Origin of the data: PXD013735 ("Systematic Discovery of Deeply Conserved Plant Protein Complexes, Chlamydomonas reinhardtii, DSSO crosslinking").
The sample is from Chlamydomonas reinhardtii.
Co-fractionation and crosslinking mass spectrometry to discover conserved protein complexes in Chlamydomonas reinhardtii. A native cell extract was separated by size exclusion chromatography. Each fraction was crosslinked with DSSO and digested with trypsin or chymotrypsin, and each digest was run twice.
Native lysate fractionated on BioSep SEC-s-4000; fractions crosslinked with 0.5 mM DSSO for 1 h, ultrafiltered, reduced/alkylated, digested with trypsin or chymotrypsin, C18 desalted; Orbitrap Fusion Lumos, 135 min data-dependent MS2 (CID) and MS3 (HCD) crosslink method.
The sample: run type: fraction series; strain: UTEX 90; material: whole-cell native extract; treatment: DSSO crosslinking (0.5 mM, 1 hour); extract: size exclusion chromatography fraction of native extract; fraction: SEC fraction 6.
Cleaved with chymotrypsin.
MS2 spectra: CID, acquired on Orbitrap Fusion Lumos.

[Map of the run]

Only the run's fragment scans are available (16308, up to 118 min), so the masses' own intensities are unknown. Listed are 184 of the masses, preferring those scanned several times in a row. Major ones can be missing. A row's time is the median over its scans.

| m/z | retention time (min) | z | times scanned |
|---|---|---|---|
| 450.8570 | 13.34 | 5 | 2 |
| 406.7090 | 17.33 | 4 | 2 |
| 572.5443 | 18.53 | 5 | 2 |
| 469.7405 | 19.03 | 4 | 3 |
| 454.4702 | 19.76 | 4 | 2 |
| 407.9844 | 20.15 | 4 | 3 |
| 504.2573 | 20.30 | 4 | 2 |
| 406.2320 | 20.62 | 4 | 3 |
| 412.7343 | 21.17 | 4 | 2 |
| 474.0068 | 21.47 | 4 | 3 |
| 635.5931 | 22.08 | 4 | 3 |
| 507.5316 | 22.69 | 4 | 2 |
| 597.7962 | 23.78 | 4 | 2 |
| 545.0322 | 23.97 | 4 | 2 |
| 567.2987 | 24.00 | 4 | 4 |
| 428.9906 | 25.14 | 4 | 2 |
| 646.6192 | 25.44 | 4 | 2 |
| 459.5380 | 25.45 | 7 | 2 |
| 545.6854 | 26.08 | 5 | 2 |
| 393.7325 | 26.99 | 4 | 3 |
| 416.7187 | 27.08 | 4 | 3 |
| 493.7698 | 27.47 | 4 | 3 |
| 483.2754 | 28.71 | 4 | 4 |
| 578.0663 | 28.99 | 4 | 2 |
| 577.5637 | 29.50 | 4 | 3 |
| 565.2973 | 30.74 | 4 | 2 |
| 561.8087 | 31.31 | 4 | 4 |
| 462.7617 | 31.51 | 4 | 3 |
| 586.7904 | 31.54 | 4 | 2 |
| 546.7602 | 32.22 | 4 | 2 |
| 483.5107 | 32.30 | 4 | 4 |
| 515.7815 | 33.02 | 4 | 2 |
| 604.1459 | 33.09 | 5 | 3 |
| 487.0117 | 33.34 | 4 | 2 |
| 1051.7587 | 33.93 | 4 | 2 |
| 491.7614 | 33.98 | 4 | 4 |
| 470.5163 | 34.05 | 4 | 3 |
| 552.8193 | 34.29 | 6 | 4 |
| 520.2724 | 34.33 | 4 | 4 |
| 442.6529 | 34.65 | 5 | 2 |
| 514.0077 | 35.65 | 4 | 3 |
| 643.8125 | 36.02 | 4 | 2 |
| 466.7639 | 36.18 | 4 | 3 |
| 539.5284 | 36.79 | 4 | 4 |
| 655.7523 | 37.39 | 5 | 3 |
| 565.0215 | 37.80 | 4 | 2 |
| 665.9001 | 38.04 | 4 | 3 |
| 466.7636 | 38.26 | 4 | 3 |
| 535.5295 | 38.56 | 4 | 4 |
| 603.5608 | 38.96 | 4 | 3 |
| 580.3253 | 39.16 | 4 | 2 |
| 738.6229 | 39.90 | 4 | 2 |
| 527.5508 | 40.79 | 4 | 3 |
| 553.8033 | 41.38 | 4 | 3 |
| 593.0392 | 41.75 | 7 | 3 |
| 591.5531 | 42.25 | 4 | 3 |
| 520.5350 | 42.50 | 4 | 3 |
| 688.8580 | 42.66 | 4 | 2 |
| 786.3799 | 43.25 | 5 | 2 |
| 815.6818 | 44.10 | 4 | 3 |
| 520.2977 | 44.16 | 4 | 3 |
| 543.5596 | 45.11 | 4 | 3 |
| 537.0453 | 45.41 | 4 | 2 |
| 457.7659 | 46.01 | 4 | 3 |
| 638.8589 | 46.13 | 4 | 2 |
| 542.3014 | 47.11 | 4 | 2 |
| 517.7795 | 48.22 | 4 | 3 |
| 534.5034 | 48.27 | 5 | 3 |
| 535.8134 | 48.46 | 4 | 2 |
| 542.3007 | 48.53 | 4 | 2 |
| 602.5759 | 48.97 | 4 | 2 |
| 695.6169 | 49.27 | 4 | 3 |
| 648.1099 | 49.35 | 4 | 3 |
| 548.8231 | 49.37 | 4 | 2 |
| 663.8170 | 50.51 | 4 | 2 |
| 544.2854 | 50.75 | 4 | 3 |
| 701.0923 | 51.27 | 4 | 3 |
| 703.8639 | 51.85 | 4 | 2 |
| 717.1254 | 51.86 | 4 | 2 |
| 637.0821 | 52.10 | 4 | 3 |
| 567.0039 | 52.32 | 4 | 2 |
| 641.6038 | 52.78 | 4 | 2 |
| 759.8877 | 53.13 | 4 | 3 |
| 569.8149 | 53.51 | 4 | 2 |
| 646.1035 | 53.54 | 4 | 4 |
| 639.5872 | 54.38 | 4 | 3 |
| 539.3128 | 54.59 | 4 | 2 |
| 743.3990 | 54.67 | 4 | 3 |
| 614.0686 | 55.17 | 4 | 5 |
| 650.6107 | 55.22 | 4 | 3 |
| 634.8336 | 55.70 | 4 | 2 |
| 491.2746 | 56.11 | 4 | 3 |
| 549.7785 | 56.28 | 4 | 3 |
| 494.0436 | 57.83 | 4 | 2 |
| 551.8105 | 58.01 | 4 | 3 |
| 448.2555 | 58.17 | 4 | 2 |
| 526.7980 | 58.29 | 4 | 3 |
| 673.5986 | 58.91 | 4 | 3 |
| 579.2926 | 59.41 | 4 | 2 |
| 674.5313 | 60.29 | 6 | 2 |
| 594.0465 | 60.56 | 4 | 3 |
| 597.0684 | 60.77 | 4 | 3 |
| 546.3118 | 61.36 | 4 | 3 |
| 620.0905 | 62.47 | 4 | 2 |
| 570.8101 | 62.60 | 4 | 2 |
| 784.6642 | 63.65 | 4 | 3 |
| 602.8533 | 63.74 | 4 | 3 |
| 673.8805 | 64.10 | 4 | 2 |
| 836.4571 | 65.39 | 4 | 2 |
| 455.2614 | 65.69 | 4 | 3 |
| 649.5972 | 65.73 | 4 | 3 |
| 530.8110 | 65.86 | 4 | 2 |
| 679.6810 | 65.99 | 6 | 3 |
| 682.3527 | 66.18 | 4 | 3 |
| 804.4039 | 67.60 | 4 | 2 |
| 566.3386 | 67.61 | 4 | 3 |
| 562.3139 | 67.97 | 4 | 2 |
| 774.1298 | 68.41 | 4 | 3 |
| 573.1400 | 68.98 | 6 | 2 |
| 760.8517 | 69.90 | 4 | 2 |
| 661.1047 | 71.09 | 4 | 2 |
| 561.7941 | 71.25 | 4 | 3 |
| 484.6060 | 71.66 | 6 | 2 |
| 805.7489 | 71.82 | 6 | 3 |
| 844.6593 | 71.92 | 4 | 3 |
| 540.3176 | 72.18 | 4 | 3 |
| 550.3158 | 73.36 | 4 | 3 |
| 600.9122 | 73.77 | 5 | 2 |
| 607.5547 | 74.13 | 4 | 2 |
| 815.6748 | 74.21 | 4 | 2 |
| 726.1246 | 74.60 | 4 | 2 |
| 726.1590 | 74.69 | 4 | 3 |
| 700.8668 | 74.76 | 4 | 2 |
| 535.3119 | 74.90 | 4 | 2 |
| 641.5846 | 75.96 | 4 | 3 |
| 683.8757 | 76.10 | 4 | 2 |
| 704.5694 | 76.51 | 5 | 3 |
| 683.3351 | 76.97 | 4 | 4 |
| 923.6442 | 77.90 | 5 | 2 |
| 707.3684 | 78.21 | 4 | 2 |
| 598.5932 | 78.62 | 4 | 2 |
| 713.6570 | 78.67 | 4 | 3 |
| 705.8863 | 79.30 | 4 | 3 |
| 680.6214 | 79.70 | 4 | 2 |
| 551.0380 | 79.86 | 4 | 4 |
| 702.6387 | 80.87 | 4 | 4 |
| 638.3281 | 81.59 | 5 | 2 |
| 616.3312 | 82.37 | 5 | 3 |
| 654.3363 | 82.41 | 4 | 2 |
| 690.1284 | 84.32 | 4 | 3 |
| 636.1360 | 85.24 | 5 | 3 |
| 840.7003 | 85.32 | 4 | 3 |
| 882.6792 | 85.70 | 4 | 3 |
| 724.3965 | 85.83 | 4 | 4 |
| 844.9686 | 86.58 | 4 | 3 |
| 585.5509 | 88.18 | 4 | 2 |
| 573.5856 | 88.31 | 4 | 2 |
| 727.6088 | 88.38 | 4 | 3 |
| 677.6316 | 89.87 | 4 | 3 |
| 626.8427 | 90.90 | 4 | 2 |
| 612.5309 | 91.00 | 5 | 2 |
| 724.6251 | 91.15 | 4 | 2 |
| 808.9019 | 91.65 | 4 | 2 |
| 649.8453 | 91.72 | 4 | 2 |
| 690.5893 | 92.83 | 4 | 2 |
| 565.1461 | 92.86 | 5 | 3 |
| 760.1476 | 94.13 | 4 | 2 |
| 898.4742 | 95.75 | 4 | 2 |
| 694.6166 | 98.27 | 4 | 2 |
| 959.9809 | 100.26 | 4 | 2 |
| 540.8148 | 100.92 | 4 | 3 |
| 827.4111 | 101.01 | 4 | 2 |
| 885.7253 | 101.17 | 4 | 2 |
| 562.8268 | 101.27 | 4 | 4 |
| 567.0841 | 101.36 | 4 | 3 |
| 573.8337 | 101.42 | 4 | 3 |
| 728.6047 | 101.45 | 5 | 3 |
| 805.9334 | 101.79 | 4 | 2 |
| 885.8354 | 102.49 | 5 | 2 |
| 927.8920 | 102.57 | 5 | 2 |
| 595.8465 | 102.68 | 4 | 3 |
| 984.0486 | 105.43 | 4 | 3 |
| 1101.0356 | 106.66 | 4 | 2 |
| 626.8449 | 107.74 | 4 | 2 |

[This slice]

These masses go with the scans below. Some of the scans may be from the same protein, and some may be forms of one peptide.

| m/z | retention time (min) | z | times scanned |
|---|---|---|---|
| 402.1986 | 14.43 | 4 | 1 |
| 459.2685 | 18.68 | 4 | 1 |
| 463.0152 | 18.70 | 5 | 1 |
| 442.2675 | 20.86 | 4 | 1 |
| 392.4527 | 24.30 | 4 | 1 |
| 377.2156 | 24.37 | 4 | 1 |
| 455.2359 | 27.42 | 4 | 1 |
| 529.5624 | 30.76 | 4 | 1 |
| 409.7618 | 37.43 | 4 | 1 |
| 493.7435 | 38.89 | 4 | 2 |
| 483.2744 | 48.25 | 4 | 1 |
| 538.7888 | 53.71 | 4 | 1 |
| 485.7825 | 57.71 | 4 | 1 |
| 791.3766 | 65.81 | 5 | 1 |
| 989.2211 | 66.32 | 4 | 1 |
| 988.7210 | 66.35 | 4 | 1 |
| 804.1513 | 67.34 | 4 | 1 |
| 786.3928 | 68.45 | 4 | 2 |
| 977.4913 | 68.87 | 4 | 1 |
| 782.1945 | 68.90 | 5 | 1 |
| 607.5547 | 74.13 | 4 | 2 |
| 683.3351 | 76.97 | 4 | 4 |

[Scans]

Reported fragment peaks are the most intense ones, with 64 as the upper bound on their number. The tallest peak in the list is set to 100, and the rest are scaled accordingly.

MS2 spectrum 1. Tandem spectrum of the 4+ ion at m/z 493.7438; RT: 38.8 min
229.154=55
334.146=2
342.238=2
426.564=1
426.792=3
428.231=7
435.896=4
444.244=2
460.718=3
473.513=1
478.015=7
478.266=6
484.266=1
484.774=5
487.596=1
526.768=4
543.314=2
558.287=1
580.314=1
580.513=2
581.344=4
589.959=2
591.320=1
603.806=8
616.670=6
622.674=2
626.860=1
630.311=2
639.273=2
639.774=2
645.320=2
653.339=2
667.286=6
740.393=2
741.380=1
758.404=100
Annotation:
- y5++, 334.15
- b12+++, 435.90
- y8++, 460.72
- b9++, 526.77
- b16+++, 589.96
- b11++, 603.81
- b12++, 653.34
- y5, 667.29
First choice: REM(ox)AHQGLLPGVC(cam)KSSW
Assignment confidence: high
From: Small ribosomal subunit protein uS14c (rps14, Q9GGE2)

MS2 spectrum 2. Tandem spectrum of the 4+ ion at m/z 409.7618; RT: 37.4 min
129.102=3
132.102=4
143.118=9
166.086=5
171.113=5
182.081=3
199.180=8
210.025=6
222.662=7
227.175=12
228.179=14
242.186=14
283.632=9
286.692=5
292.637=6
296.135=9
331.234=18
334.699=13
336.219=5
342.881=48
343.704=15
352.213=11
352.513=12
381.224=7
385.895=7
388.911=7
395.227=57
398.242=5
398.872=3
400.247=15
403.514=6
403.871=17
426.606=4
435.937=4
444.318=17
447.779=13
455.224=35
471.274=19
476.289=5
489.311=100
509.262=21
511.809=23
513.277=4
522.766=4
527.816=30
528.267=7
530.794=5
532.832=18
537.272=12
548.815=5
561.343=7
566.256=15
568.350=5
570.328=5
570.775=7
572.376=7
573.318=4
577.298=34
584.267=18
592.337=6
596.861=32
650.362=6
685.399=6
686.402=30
Annotation:
- y1, 132.10
- a2, 143.12
- b2, 171.11
- y4++, 222.66
- y2-H2O, 242.19
- y6++, 286.69
- y3, 331.23
- b12+++, 398.24
- b13+++, 435.94
- y4, 444.32
- b9++, 476.29
- y14+++, 489.31
- b10++, 532.83
- b11++, 561.34
- y6, 572.38
- b12++, 596.86
First choice: AVPRKAKEAIGAIAKL
Assignment confidence: high
From: UTP-monosaccharide-1-phosphate uridylyltransferase (CHLRE_14g621751v5, A0A2K3CY14)

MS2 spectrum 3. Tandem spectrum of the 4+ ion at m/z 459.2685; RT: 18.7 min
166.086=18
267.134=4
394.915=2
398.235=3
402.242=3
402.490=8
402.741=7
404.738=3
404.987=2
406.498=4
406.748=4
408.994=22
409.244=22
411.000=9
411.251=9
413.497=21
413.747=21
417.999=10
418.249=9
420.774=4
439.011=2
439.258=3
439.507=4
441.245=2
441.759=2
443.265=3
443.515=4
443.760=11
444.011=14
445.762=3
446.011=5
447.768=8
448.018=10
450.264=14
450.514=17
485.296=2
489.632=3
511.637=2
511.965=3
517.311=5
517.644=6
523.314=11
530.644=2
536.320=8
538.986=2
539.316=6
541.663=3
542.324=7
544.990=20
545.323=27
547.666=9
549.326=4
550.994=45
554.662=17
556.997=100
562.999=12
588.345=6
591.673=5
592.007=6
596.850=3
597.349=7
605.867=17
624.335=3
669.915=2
Annotation:
- y1, 166.09
- y2, 267.13
- b8++, 420.77
- b9++, 485.30
- b13+++, 489.63
- y13+++, 511.97
- b14+++, 523.31
- b10++, 549.33
- y14+++, 554.66
- b15+++, 557.00
- y15+++, 588.35
- b11-NH3++, 597.35
- b11++, 605.87
- y5, 624.34
- b12++, 669.92
First choice: ATKRAALKEQIKQTTF
Assignment confidence: very high
From: Small ribosomal subunit protein uS14c (rps14, Q9GGE2)

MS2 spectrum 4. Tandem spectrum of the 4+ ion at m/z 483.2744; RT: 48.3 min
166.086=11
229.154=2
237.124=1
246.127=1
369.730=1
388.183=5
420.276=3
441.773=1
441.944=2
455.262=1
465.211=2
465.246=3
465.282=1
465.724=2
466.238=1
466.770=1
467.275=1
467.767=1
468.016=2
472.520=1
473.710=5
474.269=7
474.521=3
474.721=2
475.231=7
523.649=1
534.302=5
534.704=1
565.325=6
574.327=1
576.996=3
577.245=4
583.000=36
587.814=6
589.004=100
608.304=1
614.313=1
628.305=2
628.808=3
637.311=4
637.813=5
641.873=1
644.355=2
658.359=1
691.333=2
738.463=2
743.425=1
Annotation:
- y1, 166.09
- y2, 237.12
- b8-H2O++, 369.73
- b17+++, 565.33
- y11++, 587.81
- b18+++, 589.00
- y12++, 644.36
First choice: KVLGTGSLSKSLNVHATAF
Assignment confidence: low
From: Large ribosomal subunit protein uL15/eL18 domain-containing protein (CHLRE_14g612450v5, A0A2K3CXF2), if the peptide is right

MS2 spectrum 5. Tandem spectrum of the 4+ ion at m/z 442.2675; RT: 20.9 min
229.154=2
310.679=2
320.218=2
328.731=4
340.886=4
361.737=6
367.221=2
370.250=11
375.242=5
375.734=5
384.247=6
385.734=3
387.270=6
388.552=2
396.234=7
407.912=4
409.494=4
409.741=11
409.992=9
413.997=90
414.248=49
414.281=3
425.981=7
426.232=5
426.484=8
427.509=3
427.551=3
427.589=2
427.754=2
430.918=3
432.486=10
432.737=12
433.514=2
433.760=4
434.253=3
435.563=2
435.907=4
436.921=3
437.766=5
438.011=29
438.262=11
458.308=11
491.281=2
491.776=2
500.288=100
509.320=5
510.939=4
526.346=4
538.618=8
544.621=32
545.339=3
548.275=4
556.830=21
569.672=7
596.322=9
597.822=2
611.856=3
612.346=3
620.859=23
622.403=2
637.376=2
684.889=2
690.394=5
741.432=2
Annotation:
- b8+++, 340.89
- b6-H2O++, 375.24
- b6-NH3++, 375.73
- b6++, 384.25
- y3, 387.27
- b10+++, 407.91
- int. SAVR, 414.25
- b11+++, 436.92
- precursor-H2O++++, 437.77
- precursor-NH3++++, 438.01
- precursor-NH3++++ M+1, 438.26
- y4, 458.31
- y9-H2O++, 491.28
- y9-NH3++, 491.78
- y9++, 500.29
- b4-NH3, 509.32
- b4, 526.35
- y5, 545.34
- y10++, 556.83
- y11-H2O++, 611.86
- y11-NH3++, 612.35
- y11++, 620.86
- b5-NH3, 637.38
- y12++, 684.89
- b12++, 690.39
- y13++, 741.43
First choice: RKLQQLPRNSSAVRL
Assignment confidence: very high
From: Small ribosomal subunit protein uS14c (rps14, Q9GGE2)

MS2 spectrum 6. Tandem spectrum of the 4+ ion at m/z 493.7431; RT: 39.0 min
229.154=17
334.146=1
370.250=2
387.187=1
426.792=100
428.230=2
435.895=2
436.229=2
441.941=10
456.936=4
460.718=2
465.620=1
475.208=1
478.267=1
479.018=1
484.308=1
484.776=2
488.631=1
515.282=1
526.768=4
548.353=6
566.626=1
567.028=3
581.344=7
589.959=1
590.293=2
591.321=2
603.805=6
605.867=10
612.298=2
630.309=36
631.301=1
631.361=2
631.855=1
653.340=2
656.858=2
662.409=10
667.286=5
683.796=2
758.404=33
Same precursor as scan 1 and at about the same time. Recurring here: that scan's b9++, b11++, b12++, b12+++, b16+++, y5, y5++ and y8++.
Annotation:
- y5++, 334.15
- b12+++, 435.90
- b12+++ M+1, 436.23
- y8++, 460.72
- b9++, 526.77
- b16+++, 589.96
- b16+++ M+1, 590.29
- b11++, 603.81
- b12++, 653.34
- y5, 667.29
First choice: REM(ox)AHQGLLPGVC(cam)KSSW
Assignment confidence: high
From: Small ribosomal subunit protein uS14c (rps14, Q9GGE2)

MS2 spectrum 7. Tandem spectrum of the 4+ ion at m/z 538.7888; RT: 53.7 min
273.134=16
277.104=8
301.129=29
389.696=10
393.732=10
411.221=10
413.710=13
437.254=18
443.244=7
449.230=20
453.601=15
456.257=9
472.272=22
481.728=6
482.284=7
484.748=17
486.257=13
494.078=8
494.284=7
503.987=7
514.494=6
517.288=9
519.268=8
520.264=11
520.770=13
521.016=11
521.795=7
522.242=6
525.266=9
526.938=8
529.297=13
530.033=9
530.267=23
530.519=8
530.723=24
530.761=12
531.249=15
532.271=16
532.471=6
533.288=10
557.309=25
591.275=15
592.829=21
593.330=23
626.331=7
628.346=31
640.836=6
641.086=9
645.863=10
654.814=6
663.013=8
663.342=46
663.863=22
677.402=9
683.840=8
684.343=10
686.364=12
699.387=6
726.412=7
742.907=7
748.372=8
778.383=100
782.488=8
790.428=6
Annotation:
- y7++, 393.73
- b10++, 413.71
- b11++, 449.23
- y9-NH3++, 456.26
- b12++, 484.75
- b6-H2O, 494.28
- b13++, 520.26
- b13++ M+1, 520.77
- y10++, 521.80
- y11++, 557.31
- y12++, 592.83
- y12++ M+1, 593.33
- y13++, 628.35
- y14++, 663.86
- b17++, 683.84
- b8, 684.34
- y15++, 699.39
First choice: VARGGAGDAAAAAANAAAERAARL
Assignment confidence: high
From: Ubiquitin-like domain-containing protein (CHLRE_03g205650v5, A0A2K3DZ26)

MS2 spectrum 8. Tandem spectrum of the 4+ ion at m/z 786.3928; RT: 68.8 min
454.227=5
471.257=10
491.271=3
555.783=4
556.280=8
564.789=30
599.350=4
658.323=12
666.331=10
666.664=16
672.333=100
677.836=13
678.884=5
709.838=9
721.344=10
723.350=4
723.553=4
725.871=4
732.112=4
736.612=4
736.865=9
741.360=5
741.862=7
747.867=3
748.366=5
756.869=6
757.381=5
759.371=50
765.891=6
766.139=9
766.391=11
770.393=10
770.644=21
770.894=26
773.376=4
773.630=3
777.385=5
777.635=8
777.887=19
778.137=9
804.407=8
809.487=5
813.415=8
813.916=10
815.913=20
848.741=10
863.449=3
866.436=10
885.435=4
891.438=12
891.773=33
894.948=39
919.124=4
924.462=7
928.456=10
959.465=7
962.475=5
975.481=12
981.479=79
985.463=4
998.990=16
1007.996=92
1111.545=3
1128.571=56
Annotation:
- b5-NH3, 454.23
- b5, 471.26
- b10++, 491.27
- b11-H2O++, 555.78
- b11-NH3++, 556.28
- b11++, 564.79
- b6, 599.35
- y19+++, 672.33
- b13++, 677.84
- y13++, 709.84
- y20+++, 721.34
- b15-H2O++, 747.87
- b15-H2O++ M+1, 748.37
- b15++, 756.87
- y14++, 759.37
- precursor-CH4SO++++, 770.39
- precursor-CH4SO++++ M+1, 770.64
- precursor-CH4SO++++ M+2, 770.89
- b16-H2O++, 804.41
- b8, 809.49
- b16++, 813.42
- b16++ M+1, 813.92
- y15++, 815.91
- y24+++, 848.74
- y16++, 866.44
- y25+++, 891.44
- y25+++ M+1, 891.77
- y17++, 894.95
- y26+++, 924.46
- y18++, 959.47
- y27+++, 962.48
- y28+++, 981.48
- y19-H2O++, 998.99
- y19++, 1008.00
- b11-NH3, 1111.55
- b11, 1128.57
First choice: SIGNVKPLGDM(ox)PEGTIVC(cam)NVEEKAGDRGAL
Assignment confidence: high
From: Uncharacterized protein (CHLRE_12g535851v5, A0A2K3D552)

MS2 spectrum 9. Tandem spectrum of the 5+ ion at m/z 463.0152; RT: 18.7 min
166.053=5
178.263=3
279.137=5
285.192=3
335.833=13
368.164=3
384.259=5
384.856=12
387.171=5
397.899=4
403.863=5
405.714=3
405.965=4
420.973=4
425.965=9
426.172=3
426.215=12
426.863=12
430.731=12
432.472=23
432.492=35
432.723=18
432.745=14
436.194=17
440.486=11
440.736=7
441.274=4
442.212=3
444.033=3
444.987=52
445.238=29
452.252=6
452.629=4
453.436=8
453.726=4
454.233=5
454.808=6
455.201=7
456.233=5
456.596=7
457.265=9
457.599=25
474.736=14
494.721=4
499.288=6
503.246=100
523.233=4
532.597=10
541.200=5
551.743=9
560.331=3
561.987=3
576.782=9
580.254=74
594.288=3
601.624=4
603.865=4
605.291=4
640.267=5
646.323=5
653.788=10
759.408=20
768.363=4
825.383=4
Annotation:
- y10+++, 335.83
- b13+++, 368.16
- y11+++, 384.86
- b14+++, 387.17
- y12+++, 403.86
- b15+++, 436.19
- b16+++, 455.20
- y9++, 474.74
- b11++, 494.72
- y10++, 503.25
- b12++, 523.23
- b13++, 551.74
- y11++, 576.78
- b14++, 580.25
- y12++, 605.29
- b15++, 653.79
First choice: GGRREGGM(ox)GGGGGGFGGDRSGPRGF
Assignment confidence: high
From: Eukaryotic translation initiation factor 3 subunit C (CHLRE_04g217550v5, A0A2K3DTD5)

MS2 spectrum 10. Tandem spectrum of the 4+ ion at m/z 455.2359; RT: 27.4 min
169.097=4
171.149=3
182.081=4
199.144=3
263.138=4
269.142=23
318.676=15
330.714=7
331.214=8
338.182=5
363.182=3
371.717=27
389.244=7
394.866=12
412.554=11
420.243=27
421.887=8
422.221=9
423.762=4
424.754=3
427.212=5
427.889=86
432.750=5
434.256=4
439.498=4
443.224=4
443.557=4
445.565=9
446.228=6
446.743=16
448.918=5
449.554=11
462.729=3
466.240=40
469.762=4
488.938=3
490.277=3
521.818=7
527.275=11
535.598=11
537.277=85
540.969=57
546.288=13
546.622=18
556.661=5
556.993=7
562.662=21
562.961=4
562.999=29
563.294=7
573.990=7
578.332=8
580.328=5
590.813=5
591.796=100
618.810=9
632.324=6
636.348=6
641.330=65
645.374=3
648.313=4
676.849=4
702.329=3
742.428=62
Annotation:
- y1, 182.08
- y4++, 269.14
- y5++, 318.68
- y2, 338.18
- b11+++, 394.87
- b12+++, 427.89
- y3, 466.24
- b9++, 469.76
- b10++, 527.28
- y4, 537.28
- b15+++, 546.29
- b15+++ M+1, 546.62
- b11++, 591.80
- b12-H2O++, 632.32
- y5, 636.35
- b12++, 641.33
- b13++, 676.85
First choice: RGPREALSADEVAQRY
Assignment confidence: very high
From: RNA-editing substrate-binding complex 6 protein domain-containing protein (CHLRE_09g386200v5, A0A2K3DCD9)

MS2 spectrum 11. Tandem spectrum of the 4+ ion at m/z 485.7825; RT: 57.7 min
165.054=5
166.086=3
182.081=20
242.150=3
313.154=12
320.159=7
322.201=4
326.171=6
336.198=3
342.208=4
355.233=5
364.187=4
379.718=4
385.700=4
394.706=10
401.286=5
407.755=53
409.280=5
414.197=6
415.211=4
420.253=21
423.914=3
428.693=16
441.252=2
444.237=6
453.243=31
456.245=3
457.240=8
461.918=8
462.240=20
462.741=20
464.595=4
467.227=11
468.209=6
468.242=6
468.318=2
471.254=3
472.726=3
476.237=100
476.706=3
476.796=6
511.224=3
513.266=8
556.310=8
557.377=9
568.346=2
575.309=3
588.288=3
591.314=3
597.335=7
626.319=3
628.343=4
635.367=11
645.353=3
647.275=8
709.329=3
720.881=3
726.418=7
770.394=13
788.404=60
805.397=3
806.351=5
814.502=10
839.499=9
Annotation:
- b6++, 336.20
- y3, 401.29
- y11+++, 423.91
- b12+++, 461.92
- y5, 557.38
- b11++, 628.34
- y11++, 635.37
- b13++, 720.88
First choice: C(cam)KLLGVDNKQVQGVIRL
Assignment confidence: low
From: Uncharacterized protein (CHLRE_05g242400v5, A8I547), if the peptide is right

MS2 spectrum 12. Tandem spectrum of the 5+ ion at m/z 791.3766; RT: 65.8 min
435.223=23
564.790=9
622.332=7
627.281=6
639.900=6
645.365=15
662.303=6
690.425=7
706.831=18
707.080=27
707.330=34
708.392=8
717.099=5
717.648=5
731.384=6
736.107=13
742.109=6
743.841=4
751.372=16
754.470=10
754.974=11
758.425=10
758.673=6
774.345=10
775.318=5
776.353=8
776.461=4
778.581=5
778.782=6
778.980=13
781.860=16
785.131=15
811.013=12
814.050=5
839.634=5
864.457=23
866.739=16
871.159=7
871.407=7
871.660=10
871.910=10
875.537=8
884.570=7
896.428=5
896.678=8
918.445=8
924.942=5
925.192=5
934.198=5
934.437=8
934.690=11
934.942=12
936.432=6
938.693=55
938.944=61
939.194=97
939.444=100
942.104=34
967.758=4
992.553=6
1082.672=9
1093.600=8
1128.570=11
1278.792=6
Annotation: no ion series assigned
First choice: none found

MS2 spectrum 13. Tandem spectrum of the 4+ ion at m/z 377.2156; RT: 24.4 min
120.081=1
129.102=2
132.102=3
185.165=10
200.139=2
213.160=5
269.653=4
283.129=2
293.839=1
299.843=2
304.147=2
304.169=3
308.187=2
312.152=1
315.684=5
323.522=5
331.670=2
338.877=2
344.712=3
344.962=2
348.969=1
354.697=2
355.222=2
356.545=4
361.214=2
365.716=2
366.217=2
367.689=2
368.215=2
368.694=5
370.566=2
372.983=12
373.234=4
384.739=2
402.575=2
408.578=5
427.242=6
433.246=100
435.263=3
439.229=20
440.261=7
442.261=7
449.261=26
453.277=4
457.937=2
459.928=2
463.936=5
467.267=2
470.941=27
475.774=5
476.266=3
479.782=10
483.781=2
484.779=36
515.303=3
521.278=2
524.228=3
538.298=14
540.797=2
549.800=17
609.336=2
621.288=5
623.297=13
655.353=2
Annotation:
- y4++, 269.65
- y2, 283.13
- b7+++, 299.84
- b8+++, 323.52
- b9+++, 356.55
- b6++, 384.74
- b10+++, 408.58
- y3, 439.23
- b7-H2O++, 440.26
- b11+++, 442.26
- b7++, 449.26
- b8-H2O++, 475.77
- b8-NH3++, 476.27
- b8++, 484.78
- y4, 538.30
- y5, 609.34
First choice: KLRIQEEAVRTY
Assignment confidence: high
From: Eukaryotic translation initiation factor 3 subunit C (CHLRE_04g217550v5, A0A2K3DTD5)

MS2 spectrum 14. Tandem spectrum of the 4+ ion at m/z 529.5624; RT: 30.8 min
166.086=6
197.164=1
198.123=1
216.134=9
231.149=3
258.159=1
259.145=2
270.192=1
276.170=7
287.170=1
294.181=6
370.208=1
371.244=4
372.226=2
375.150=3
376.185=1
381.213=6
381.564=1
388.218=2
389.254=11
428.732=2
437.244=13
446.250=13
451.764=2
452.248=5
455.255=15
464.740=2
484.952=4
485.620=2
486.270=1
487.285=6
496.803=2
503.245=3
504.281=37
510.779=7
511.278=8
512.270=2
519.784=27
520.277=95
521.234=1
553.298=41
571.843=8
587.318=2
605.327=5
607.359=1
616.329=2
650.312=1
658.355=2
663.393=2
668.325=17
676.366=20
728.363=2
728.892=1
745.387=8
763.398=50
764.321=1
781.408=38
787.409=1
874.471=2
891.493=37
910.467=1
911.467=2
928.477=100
Annotation:
- b2, 270.19
- y11+++, 381.56
- b10++, 451.76
- y15+++, 484.95
- b11++, 487.29
- y11++, 571.84
- y12++, 607.36
- b7, 663.39
First choice: RLPAPGAPAAAPPPAPAPARRL
Assignment confidence: low
From: Endonuclease/exonuclease/phosphatase domain-containing protein (CHLRE_09g401145v5, A0A2K3DEZ7), if the peptide is right

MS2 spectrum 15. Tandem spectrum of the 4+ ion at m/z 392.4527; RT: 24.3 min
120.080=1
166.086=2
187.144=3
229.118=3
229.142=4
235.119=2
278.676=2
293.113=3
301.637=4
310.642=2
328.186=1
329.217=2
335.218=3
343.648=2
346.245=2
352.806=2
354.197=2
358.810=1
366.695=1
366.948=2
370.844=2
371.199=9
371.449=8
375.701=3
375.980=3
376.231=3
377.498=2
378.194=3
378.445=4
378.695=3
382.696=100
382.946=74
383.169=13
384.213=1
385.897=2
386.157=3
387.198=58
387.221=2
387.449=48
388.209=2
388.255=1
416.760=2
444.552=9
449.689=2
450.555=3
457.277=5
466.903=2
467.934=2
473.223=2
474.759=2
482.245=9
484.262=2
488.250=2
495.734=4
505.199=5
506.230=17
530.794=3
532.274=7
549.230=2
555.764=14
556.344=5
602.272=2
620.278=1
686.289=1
Annotation:
- b4++, 229.14
- b5++, 278.68
- y2-H2O, 293.11
- b3, 329.22
- b6++, 335.22
- y5++, 343.65
- y9+++, 370.84
- y6-H2O++, 383.17
- y7++, 449.69
- b4, 457.28
- y8++, 506.23
- y4, 549.23
- y9++, 555.76
- b5, 556.34
- y5, 686.29
First choice: KSLQVIDPHTHEY
Assignment confidence: very high
From: Eukaryotic translation initiation factor 3 subunit C (CHLRE_04g217550v5, A0A2K3DTD5)

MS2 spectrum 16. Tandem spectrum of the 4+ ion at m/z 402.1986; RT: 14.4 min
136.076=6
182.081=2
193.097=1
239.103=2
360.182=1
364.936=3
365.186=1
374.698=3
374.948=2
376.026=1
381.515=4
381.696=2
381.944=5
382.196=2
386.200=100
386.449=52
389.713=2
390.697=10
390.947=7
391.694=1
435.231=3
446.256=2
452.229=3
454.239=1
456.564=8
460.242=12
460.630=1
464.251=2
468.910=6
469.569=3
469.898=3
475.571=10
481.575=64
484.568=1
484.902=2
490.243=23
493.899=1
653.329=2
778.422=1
Annotation:
- Imm-Y, 136.08
- y1, 182.08
- y2, 239.10
- b9+++, 381.52
- precursor-CH4SO++++, 386.20
- precursor-CH4SO++++ M+1, 386.45
- y7++, 389.71
- y8++, 446.26
- y11+++, 452.23
- b11+++, 456.56
- y4, 464.25
- b12+++, 475.57
- y12+++, 490.24
- y7, 778.42
First choice: HNRC(cam)M(ox)ITGRPKGY
Assignment confidence: very high
From: Small ribosomal subunit protein uS14c (rps14, Q9GGE2)

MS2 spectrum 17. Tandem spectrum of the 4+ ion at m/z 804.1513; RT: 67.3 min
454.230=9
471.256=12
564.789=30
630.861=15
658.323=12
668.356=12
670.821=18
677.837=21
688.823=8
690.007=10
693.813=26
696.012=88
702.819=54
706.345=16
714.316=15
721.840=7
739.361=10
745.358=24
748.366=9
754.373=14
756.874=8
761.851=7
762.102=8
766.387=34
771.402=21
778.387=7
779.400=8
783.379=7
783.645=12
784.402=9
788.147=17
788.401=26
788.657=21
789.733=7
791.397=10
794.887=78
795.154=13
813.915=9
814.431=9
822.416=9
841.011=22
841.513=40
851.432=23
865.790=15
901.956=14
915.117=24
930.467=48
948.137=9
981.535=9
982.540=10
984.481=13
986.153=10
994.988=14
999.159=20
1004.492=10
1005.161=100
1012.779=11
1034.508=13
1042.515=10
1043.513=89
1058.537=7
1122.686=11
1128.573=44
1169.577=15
Against scan 8, this peptide measures about 71.03 Da heavier. The peaks in common include that scan's b5, b11, b11++, b13++ and b15++. Moved by the same mass, divided by the ion's charge: that scan's y13++ to 745.36 (y14++ here), y14++ to 794.89 (y15++ here), y15++ to 851.43 (y16++ here), y16++ to 901.96 (y17++ here), y17++ to 930.47 (y18++ here).
Annotation:
- b5-NH3, 454.23
- b5, 471.26
- b11++, 564.79
- b13++, 677.84
- y20+++, 696.01
- b14++, 706.35
- y14++, 745.36
- b15++, 756.87
- precursor-CH4SO++++, 788.15
- precursor-CH4SO++++ M+1, 788.40
- precursor-CH4SO++++ M+2, 788.66
- y15++, 794.89
- y16++, 851.43
- y17++, 901.96
- y26+++, 915.12
- y18++, 930.47
- y27+++, 948.14
- b10, 981.54
- b10 M+1, 982.54
- y28+++, 986.15
- y19++, 994.99
- b29+++, 1004.49
- y29+++, 1005.16
- y20-H2O++, 1034.51
- y20++, 1043.51
- b11, 1128.57
First choice: SIGNVKPLGDM(ox)PEGTIVC(cam)NVEEKAGDRGALA
Assignment confidence: high
From: Uncharacterized protein (CHLRE_12g535851v5, A0A2K3D552)

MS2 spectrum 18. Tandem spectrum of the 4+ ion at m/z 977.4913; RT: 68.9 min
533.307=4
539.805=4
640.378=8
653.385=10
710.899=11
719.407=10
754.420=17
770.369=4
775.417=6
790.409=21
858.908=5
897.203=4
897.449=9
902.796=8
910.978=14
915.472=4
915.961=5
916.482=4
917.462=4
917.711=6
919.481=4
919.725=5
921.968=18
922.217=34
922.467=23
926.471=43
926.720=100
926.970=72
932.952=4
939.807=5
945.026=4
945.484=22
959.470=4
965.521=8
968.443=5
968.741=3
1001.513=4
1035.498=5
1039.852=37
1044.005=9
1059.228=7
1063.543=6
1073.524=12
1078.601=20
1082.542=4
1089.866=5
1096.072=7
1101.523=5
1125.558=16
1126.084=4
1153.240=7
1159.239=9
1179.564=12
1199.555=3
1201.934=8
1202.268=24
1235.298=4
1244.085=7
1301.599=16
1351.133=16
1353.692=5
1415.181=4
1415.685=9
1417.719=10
Annotation:
- y4, 533.31
- b9++, 539.81
- b5, 640.38
- b11++, 653.39
- b12++, 710.90
- b6, 754.42
- b13++, 775.42
- y7, 790.41
- y15++, 858.91
- b23+++, 902.80
- b16++, 910.98
- b24+++, 945.48
- b8, 965.52
- b26+++, 1001.51
- y18-NH3++, 1035.50
- b27+++, 1039.85
- y18++, 1044.01
- y10, 1073.52
- b9, 1078.60
- b29+++, 1082.54
- y29+++, 1089.87
- b19++, 1096.07
- y19++, 1101.52
- b30+++, 1125.56
- b31+++, 1159.24
- y21++, 1179.56
- b32+++, 1201.93
- b32+++ M+1, 1202.27
- y22++, 1244.09
- y23++, 1301.60
- y24++, 1351.13
- b23++, 1353.69
- y25++, 1415.18
- y25++ M+1, 1415.69
- b24++, 1417.72
First choice: RILQENPNLKVDEGVDQLEERTEQPADGAETKVW
Assignment confidence: very high
From: Eukaryotic translation initiation factor 3 subunit C (CHLRE_04g217550v5, A0A2K3DTD5)

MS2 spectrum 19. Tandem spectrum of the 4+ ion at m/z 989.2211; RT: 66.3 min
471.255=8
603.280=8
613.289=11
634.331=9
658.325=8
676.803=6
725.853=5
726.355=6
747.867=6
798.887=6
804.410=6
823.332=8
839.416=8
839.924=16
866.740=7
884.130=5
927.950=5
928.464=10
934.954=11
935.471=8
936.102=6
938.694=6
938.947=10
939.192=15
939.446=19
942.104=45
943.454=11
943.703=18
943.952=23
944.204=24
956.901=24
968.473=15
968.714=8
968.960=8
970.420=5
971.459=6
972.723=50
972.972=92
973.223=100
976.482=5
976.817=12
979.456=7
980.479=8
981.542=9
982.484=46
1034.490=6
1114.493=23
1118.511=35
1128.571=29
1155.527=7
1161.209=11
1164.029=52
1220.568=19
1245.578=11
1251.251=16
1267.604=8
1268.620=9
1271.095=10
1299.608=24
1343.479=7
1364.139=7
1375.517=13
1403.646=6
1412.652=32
Annotation:
- b5, 471.26
- y11++, 613.29
- b15-H2O++, 747.87
- y15++, 798.89
- b16-H2O++, 804.41
- y24+++, 866.74
- y35++++, 938.69
- y35++++ M+1, 938.95
- y35++++ M+2, 939.19
- y35++++ M+3, 939.45
- y26+++, 942.10
- precursor-CH4SO++++, 972.72
- precursor-CH4SO++++ M+1, 972.97
- precursor-CH4SO++++ M+2, 973.22
- b10, 981.54
- y20++, 1114.49
- y31+++, 1118.51
- b11, 1128.57
- y32+++, 1161.21
- y21++, 1164.03
- y22++, 1220.57
- y35+++, 1251.25
- y23++, 1271.10
- y24++, 1299.61
- b26++, 1364.14
- y26-H2O++, 1403.65
- y26++, 1412.65
First choice: SIGNVKPLGDM(ox)PEGTIVC(cam)NVEEKAGDRGALARC(cam)SGDY as its M+2 isotope
Assignment confidence: high
From: Uncharacterized protein (CHLRE_12g535851v5, A0A2K3D552)

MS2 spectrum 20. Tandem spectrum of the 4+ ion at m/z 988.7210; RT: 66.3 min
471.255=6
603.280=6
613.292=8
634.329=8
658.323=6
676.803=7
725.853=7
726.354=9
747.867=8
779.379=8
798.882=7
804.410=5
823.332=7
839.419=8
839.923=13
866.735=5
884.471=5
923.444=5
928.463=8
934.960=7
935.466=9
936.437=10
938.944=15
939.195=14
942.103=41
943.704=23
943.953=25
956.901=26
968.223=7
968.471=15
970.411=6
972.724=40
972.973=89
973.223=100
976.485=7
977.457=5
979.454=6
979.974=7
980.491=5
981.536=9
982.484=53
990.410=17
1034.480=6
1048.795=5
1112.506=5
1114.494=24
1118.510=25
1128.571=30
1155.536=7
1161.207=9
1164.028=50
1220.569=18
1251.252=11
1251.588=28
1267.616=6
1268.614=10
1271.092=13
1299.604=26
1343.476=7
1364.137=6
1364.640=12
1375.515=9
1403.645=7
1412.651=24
Relative to scan 17, the neutral mass is about 738.28 Da heavier. Shared peaks include that scan's b5, b10 and b11. Shifted by that mass, divided by the ion's charge: scan 17's y14++ to 1114.49 (y20++ here), y15++ to 1164.03 (y21++ here), y16++ to 1220.57 (y22++ here), y17++ to 1271.09 (y23++ here), y18++ to 1299.60 (y24++ here).
Annotation:
- b5, 471.26
- y11++, 613.29
- b15-H2O++, 747.87
- y15++, 798.88
- b16-H2O++, 804.41
- y24+++, 866.74
- y26+++, 942.10
- precursor-CH4SO++++, 972.72
- precursor-CH4SO++++ M+1, 972.97
- precursor-CH4SO++++ M+2, 973.22
- y18++, 977.46
- b10, 981.54
- y19++, 1034.48
- y20++, 1114.49
- y31+++, 1118.51
- b11, 1128.57
- y32+++, 1161.21
- y21++, 1164.03
- y22++, 1220.57
- y35+++, 1251.25
- y35+++ M+1, 1251.59
- y23++, 1271.09
- y24++, 1299.60
- y26-H2O++, 1403.65
- y26++, 1412.65
First choice: SIGNVKPLGDM(ox)PEGTIVC(cam)NVEEKAGDRGALARC(cam)SGDY
Assignment confidence: high
From: Uncharacterized protein (CHLRE_12g535851v5, A0A2K3D552)

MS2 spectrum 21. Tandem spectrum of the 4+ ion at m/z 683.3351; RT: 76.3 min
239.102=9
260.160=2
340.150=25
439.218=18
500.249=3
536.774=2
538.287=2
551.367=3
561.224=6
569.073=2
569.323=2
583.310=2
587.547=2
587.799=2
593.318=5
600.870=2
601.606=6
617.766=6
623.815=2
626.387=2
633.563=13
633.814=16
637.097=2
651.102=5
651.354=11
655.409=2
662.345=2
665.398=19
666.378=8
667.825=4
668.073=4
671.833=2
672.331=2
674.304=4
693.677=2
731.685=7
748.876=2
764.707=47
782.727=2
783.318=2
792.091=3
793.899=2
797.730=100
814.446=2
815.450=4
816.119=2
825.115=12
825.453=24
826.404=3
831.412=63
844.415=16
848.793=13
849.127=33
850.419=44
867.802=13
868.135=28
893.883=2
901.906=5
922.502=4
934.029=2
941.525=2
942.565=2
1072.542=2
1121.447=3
Annotation:
- y2, 239.10
- y3, 340.15
- y4, 439.22
- y5, 538.29
- b19+++, 731.69
- b20+++, 764.71
- b21+++, 797.73
- b22+++, 831.41
- b23+++, 850.42
First choice: TWRELKDM(ox)FAEVGGVDRADVVTGY
Assignment confidence: high
From: Gbp1p (GBP1, Q39568)

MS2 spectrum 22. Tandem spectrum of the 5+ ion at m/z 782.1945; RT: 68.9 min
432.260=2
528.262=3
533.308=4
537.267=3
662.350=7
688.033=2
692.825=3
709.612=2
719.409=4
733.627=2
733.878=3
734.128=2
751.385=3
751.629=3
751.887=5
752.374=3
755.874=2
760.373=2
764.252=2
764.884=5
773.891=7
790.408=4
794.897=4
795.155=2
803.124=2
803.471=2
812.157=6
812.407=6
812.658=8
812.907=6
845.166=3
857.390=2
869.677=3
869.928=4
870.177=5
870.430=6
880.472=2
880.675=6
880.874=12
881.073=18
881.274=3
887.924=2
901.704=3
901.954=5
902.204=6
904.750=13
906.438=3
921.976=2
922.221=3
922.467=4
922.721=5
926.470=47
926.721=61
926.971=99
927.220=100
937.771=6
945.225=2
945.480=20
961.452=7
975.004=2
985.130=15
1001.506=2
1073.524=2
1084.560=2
Same neutral mass as scan 18, in a different charge state and at about the same time. The peaks in common include that scan's b24+++, b26+++, y4, y7 and y10.
Annotation:
- y3, 432.26
- y10-H2O++, 528.26
- y4, 533.31
- y10++, 537.27
- y5, 662.35
- b18+++, 688.03
- y7, 790.41
- b24+++, 945.48
- b17++, 975.00
- b26+++, 1001.51
- y10, 1073.52
First choice: RILQENPNLKVDEGVDQLEERTEQPADGAETKVW
Assignment confidence: low
From: Eukaryotic translation initiation factor 3 subunit C (CHLRE_04g217550v5, A0A2K3DTD5), if the peptide is right

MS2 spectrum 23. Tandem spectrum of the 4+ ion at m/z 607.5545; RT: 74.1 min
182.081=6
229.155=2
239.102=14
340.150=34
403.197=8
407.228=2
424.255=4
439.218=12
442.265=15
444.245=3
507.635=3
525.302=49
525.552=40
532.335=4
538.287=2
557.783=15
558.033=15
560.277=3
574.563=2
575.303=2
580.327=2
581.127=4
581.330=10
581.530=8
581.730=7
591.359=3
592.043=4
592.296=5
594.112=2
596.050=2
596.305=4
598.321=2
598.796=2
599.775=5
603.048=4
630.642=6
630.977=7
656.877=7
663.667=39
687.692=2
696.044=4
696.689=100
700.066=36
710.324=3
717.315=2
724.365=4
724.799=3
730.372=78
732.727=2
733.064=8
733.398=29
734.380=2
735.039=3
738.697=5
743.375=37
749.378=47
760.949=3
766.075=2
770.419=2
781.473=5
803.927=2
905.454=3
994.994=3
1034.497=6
Relative to scan 21, this peptide measures about 303.12 Da lighter. The peaks in common include that scan's y2, y3, y4 and y5. Moved by the same mass, divided by the ion's charge: that scan's b19+++ to 630.64 (b17+++ here), b20+++ to 663.67 (b18+++ here), b21+++ to 696.69 (b19+++ here), b22+++ to 730.37 (b20+++ here), b23+++ to 749.38 (b21+++ here).
Annotation:
- y1, 182.08
- y2, 239.10
- y3, 340.15
- y4, 439.22
- y5, 538.29
- b16+++, 592.30
- precursor-H2O++++, 603.05
- b17+++, 630.64
- b17+++ M+1, 630.98
- b18+++, 663.67
- b19+++, 696.69
- b20+++, 730.37
- b21+++, 749.38
- b18++, 994.99
First choice: RELKDMFAEVGGVDRADVVTGY
Assignment confidence: high
From: Gbp1p (GBP1, Q39568)

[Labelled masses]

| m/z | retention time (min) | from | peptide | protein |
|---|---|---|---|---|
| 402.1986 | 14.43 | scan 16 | HNRC(cam)M(ox)ITGRPKGY | rps14 |
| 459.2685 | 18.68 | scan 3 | ATKRAALKEQIKQTTF | rps14 |
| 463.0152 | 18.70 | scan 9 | GGRREGGM(ox)GGGGGGFGGDRSGPRGF | Eukaryotic translation initiation factor 3 subunit C (A0A2K3DTD5) |
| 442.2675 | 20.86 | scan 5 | RKLQQLPRNSSAVRL | rps14 |
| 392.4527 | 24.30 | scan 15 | KSLQVIDPHTHEY | Eukaryotic translation initiation factor 3 subunit C (A0A2K3DTD5) |
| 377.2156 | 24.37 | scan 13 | KLRIQEEAVRTY | Eukaryotic translation initiation factor 3 subunit C (A0A2K3DTD5) |
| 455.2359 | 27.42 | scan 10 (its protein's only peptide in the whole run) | RGPREALSADEVAQRY | RNA-editing substrate-binding complex 6 protein domain-containing protein (A0A2K3DCD9) (rests on one peptide) |
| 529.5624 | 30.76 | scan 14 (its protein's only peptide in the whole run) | RLPAPGAPAAAPPPAPAPARRL (uncertain) | Endonuclease/exonuclease/phosphatase domain-containing protein (A0A2K3DEZ7), if the peptide is right (rests on one peptide) |
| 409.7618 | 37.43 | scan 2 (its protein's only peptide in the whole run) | AVPRKAKEAIGAIAKL | UTP-monosaccharide-1-phosphate uridylyltransferase (A0A2K3CY14) (rests on one peptide) |
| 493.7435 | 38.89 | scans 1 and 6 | REM(ox)AHQGLLPGVC(cam)KSSW | rps14 |
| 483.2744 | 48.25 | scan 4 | KVLGTGSLSKSLNVHATAF (uncertain) | Large ribosomal subunit protein uL15/eL18 domain-containing protein (A0A2K3CXF2), if the peptide is right |
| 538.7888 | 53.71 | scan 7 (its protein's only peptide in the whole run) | VARGGAGDAAAAAANAAAERAARL | Ubiquitin-like domain-containing protein (A0A2K3DZ26) (rests on one peptide) |
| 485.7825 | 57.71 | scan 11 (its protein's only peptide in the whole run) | C(cam)KLLGVDNKQVQGVIRL (only a guess) | Uncharacterized protein (A8I547), if the peptide is right (rests on one peptide) |
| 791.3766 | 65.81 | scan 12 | no label | - |
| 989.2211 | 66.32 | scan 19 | SIGNVKPLGDM(ox)PEGTIVC(cam)NVEEKAGDRGALARC(cam)SGDY as its M+2 isotope | Uncharacterized protein (A0A2K3D552) |
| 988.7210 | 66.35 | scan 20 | SIGNVKPLGDM(ox)PEGTIVC(cam)NVEEKAGDRGALARC(cam)SGDY | Uncharacterized protein (A0A2K3D552) |
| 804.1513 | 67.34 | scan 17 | SIGNVKPLGDM(ox)PEGTIVC(cam)NVEEKAGDRGALA | Uncharacterized protein (A0A2K3D552) |
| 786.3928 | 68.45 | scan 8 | SIGNVKPLGDM(ox)PEGTIVC(cam)NVEEKAGDRGAL | Uncharacterized protein (A0A2K3D552) |
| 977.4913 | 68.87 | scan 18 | RILQENPNLKVDEGVDQLEERTEQPADGAETKVW | Eukaryotic translation initiation factor 3 subunit C (A0A2K3DTD5) |
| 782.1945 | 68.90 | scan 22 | RILQENPNLKVDEGVDQLEERTEQPADGAETKVW (uncertain) | Eukaryotic translation initiation factor 3 subunit C (A0A2K3DTD5), if the peptide is right |
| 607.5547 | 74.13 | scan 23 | RELKDMFAEVGGVDRADVVTGY | GBP1 |
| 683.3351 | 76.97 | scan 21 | TWRELKDM(ox)FAEVGGVDRADVVTGY | GBP1 |

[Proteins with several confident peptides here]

- Scans 1, 3, 5, 6 and 16: 4 peptides of Small ribosomal subunit protein uS14c (rps14, Q9GGE2). These scans cover residues 21-36, 45-72 and 84-100 of its 100 residues.
- Scans 8, 17, 19 and 20: 3 peptides of Uncharacterized protein (CHLRE_12g535851v5, A0A2K3D552). These scans cover residues 125-161 of its 287 residues.
- Scans 9, 13, 15 and 18: 4 peptides of Eukaryotic translation initiation factor 3 subunit C (CHLRE_04g217550v5, A0A2K3DTD5). These scans cover residues 325-358, 374-386, 725-736 and 1133-1157 of its 1198 residues. Scan 22 may belong here too.
- Scans 21 and 23: 2 peptides of Gbp1p (GBP1, Q39568). These scans cover residues 155-178 of its 221 residues.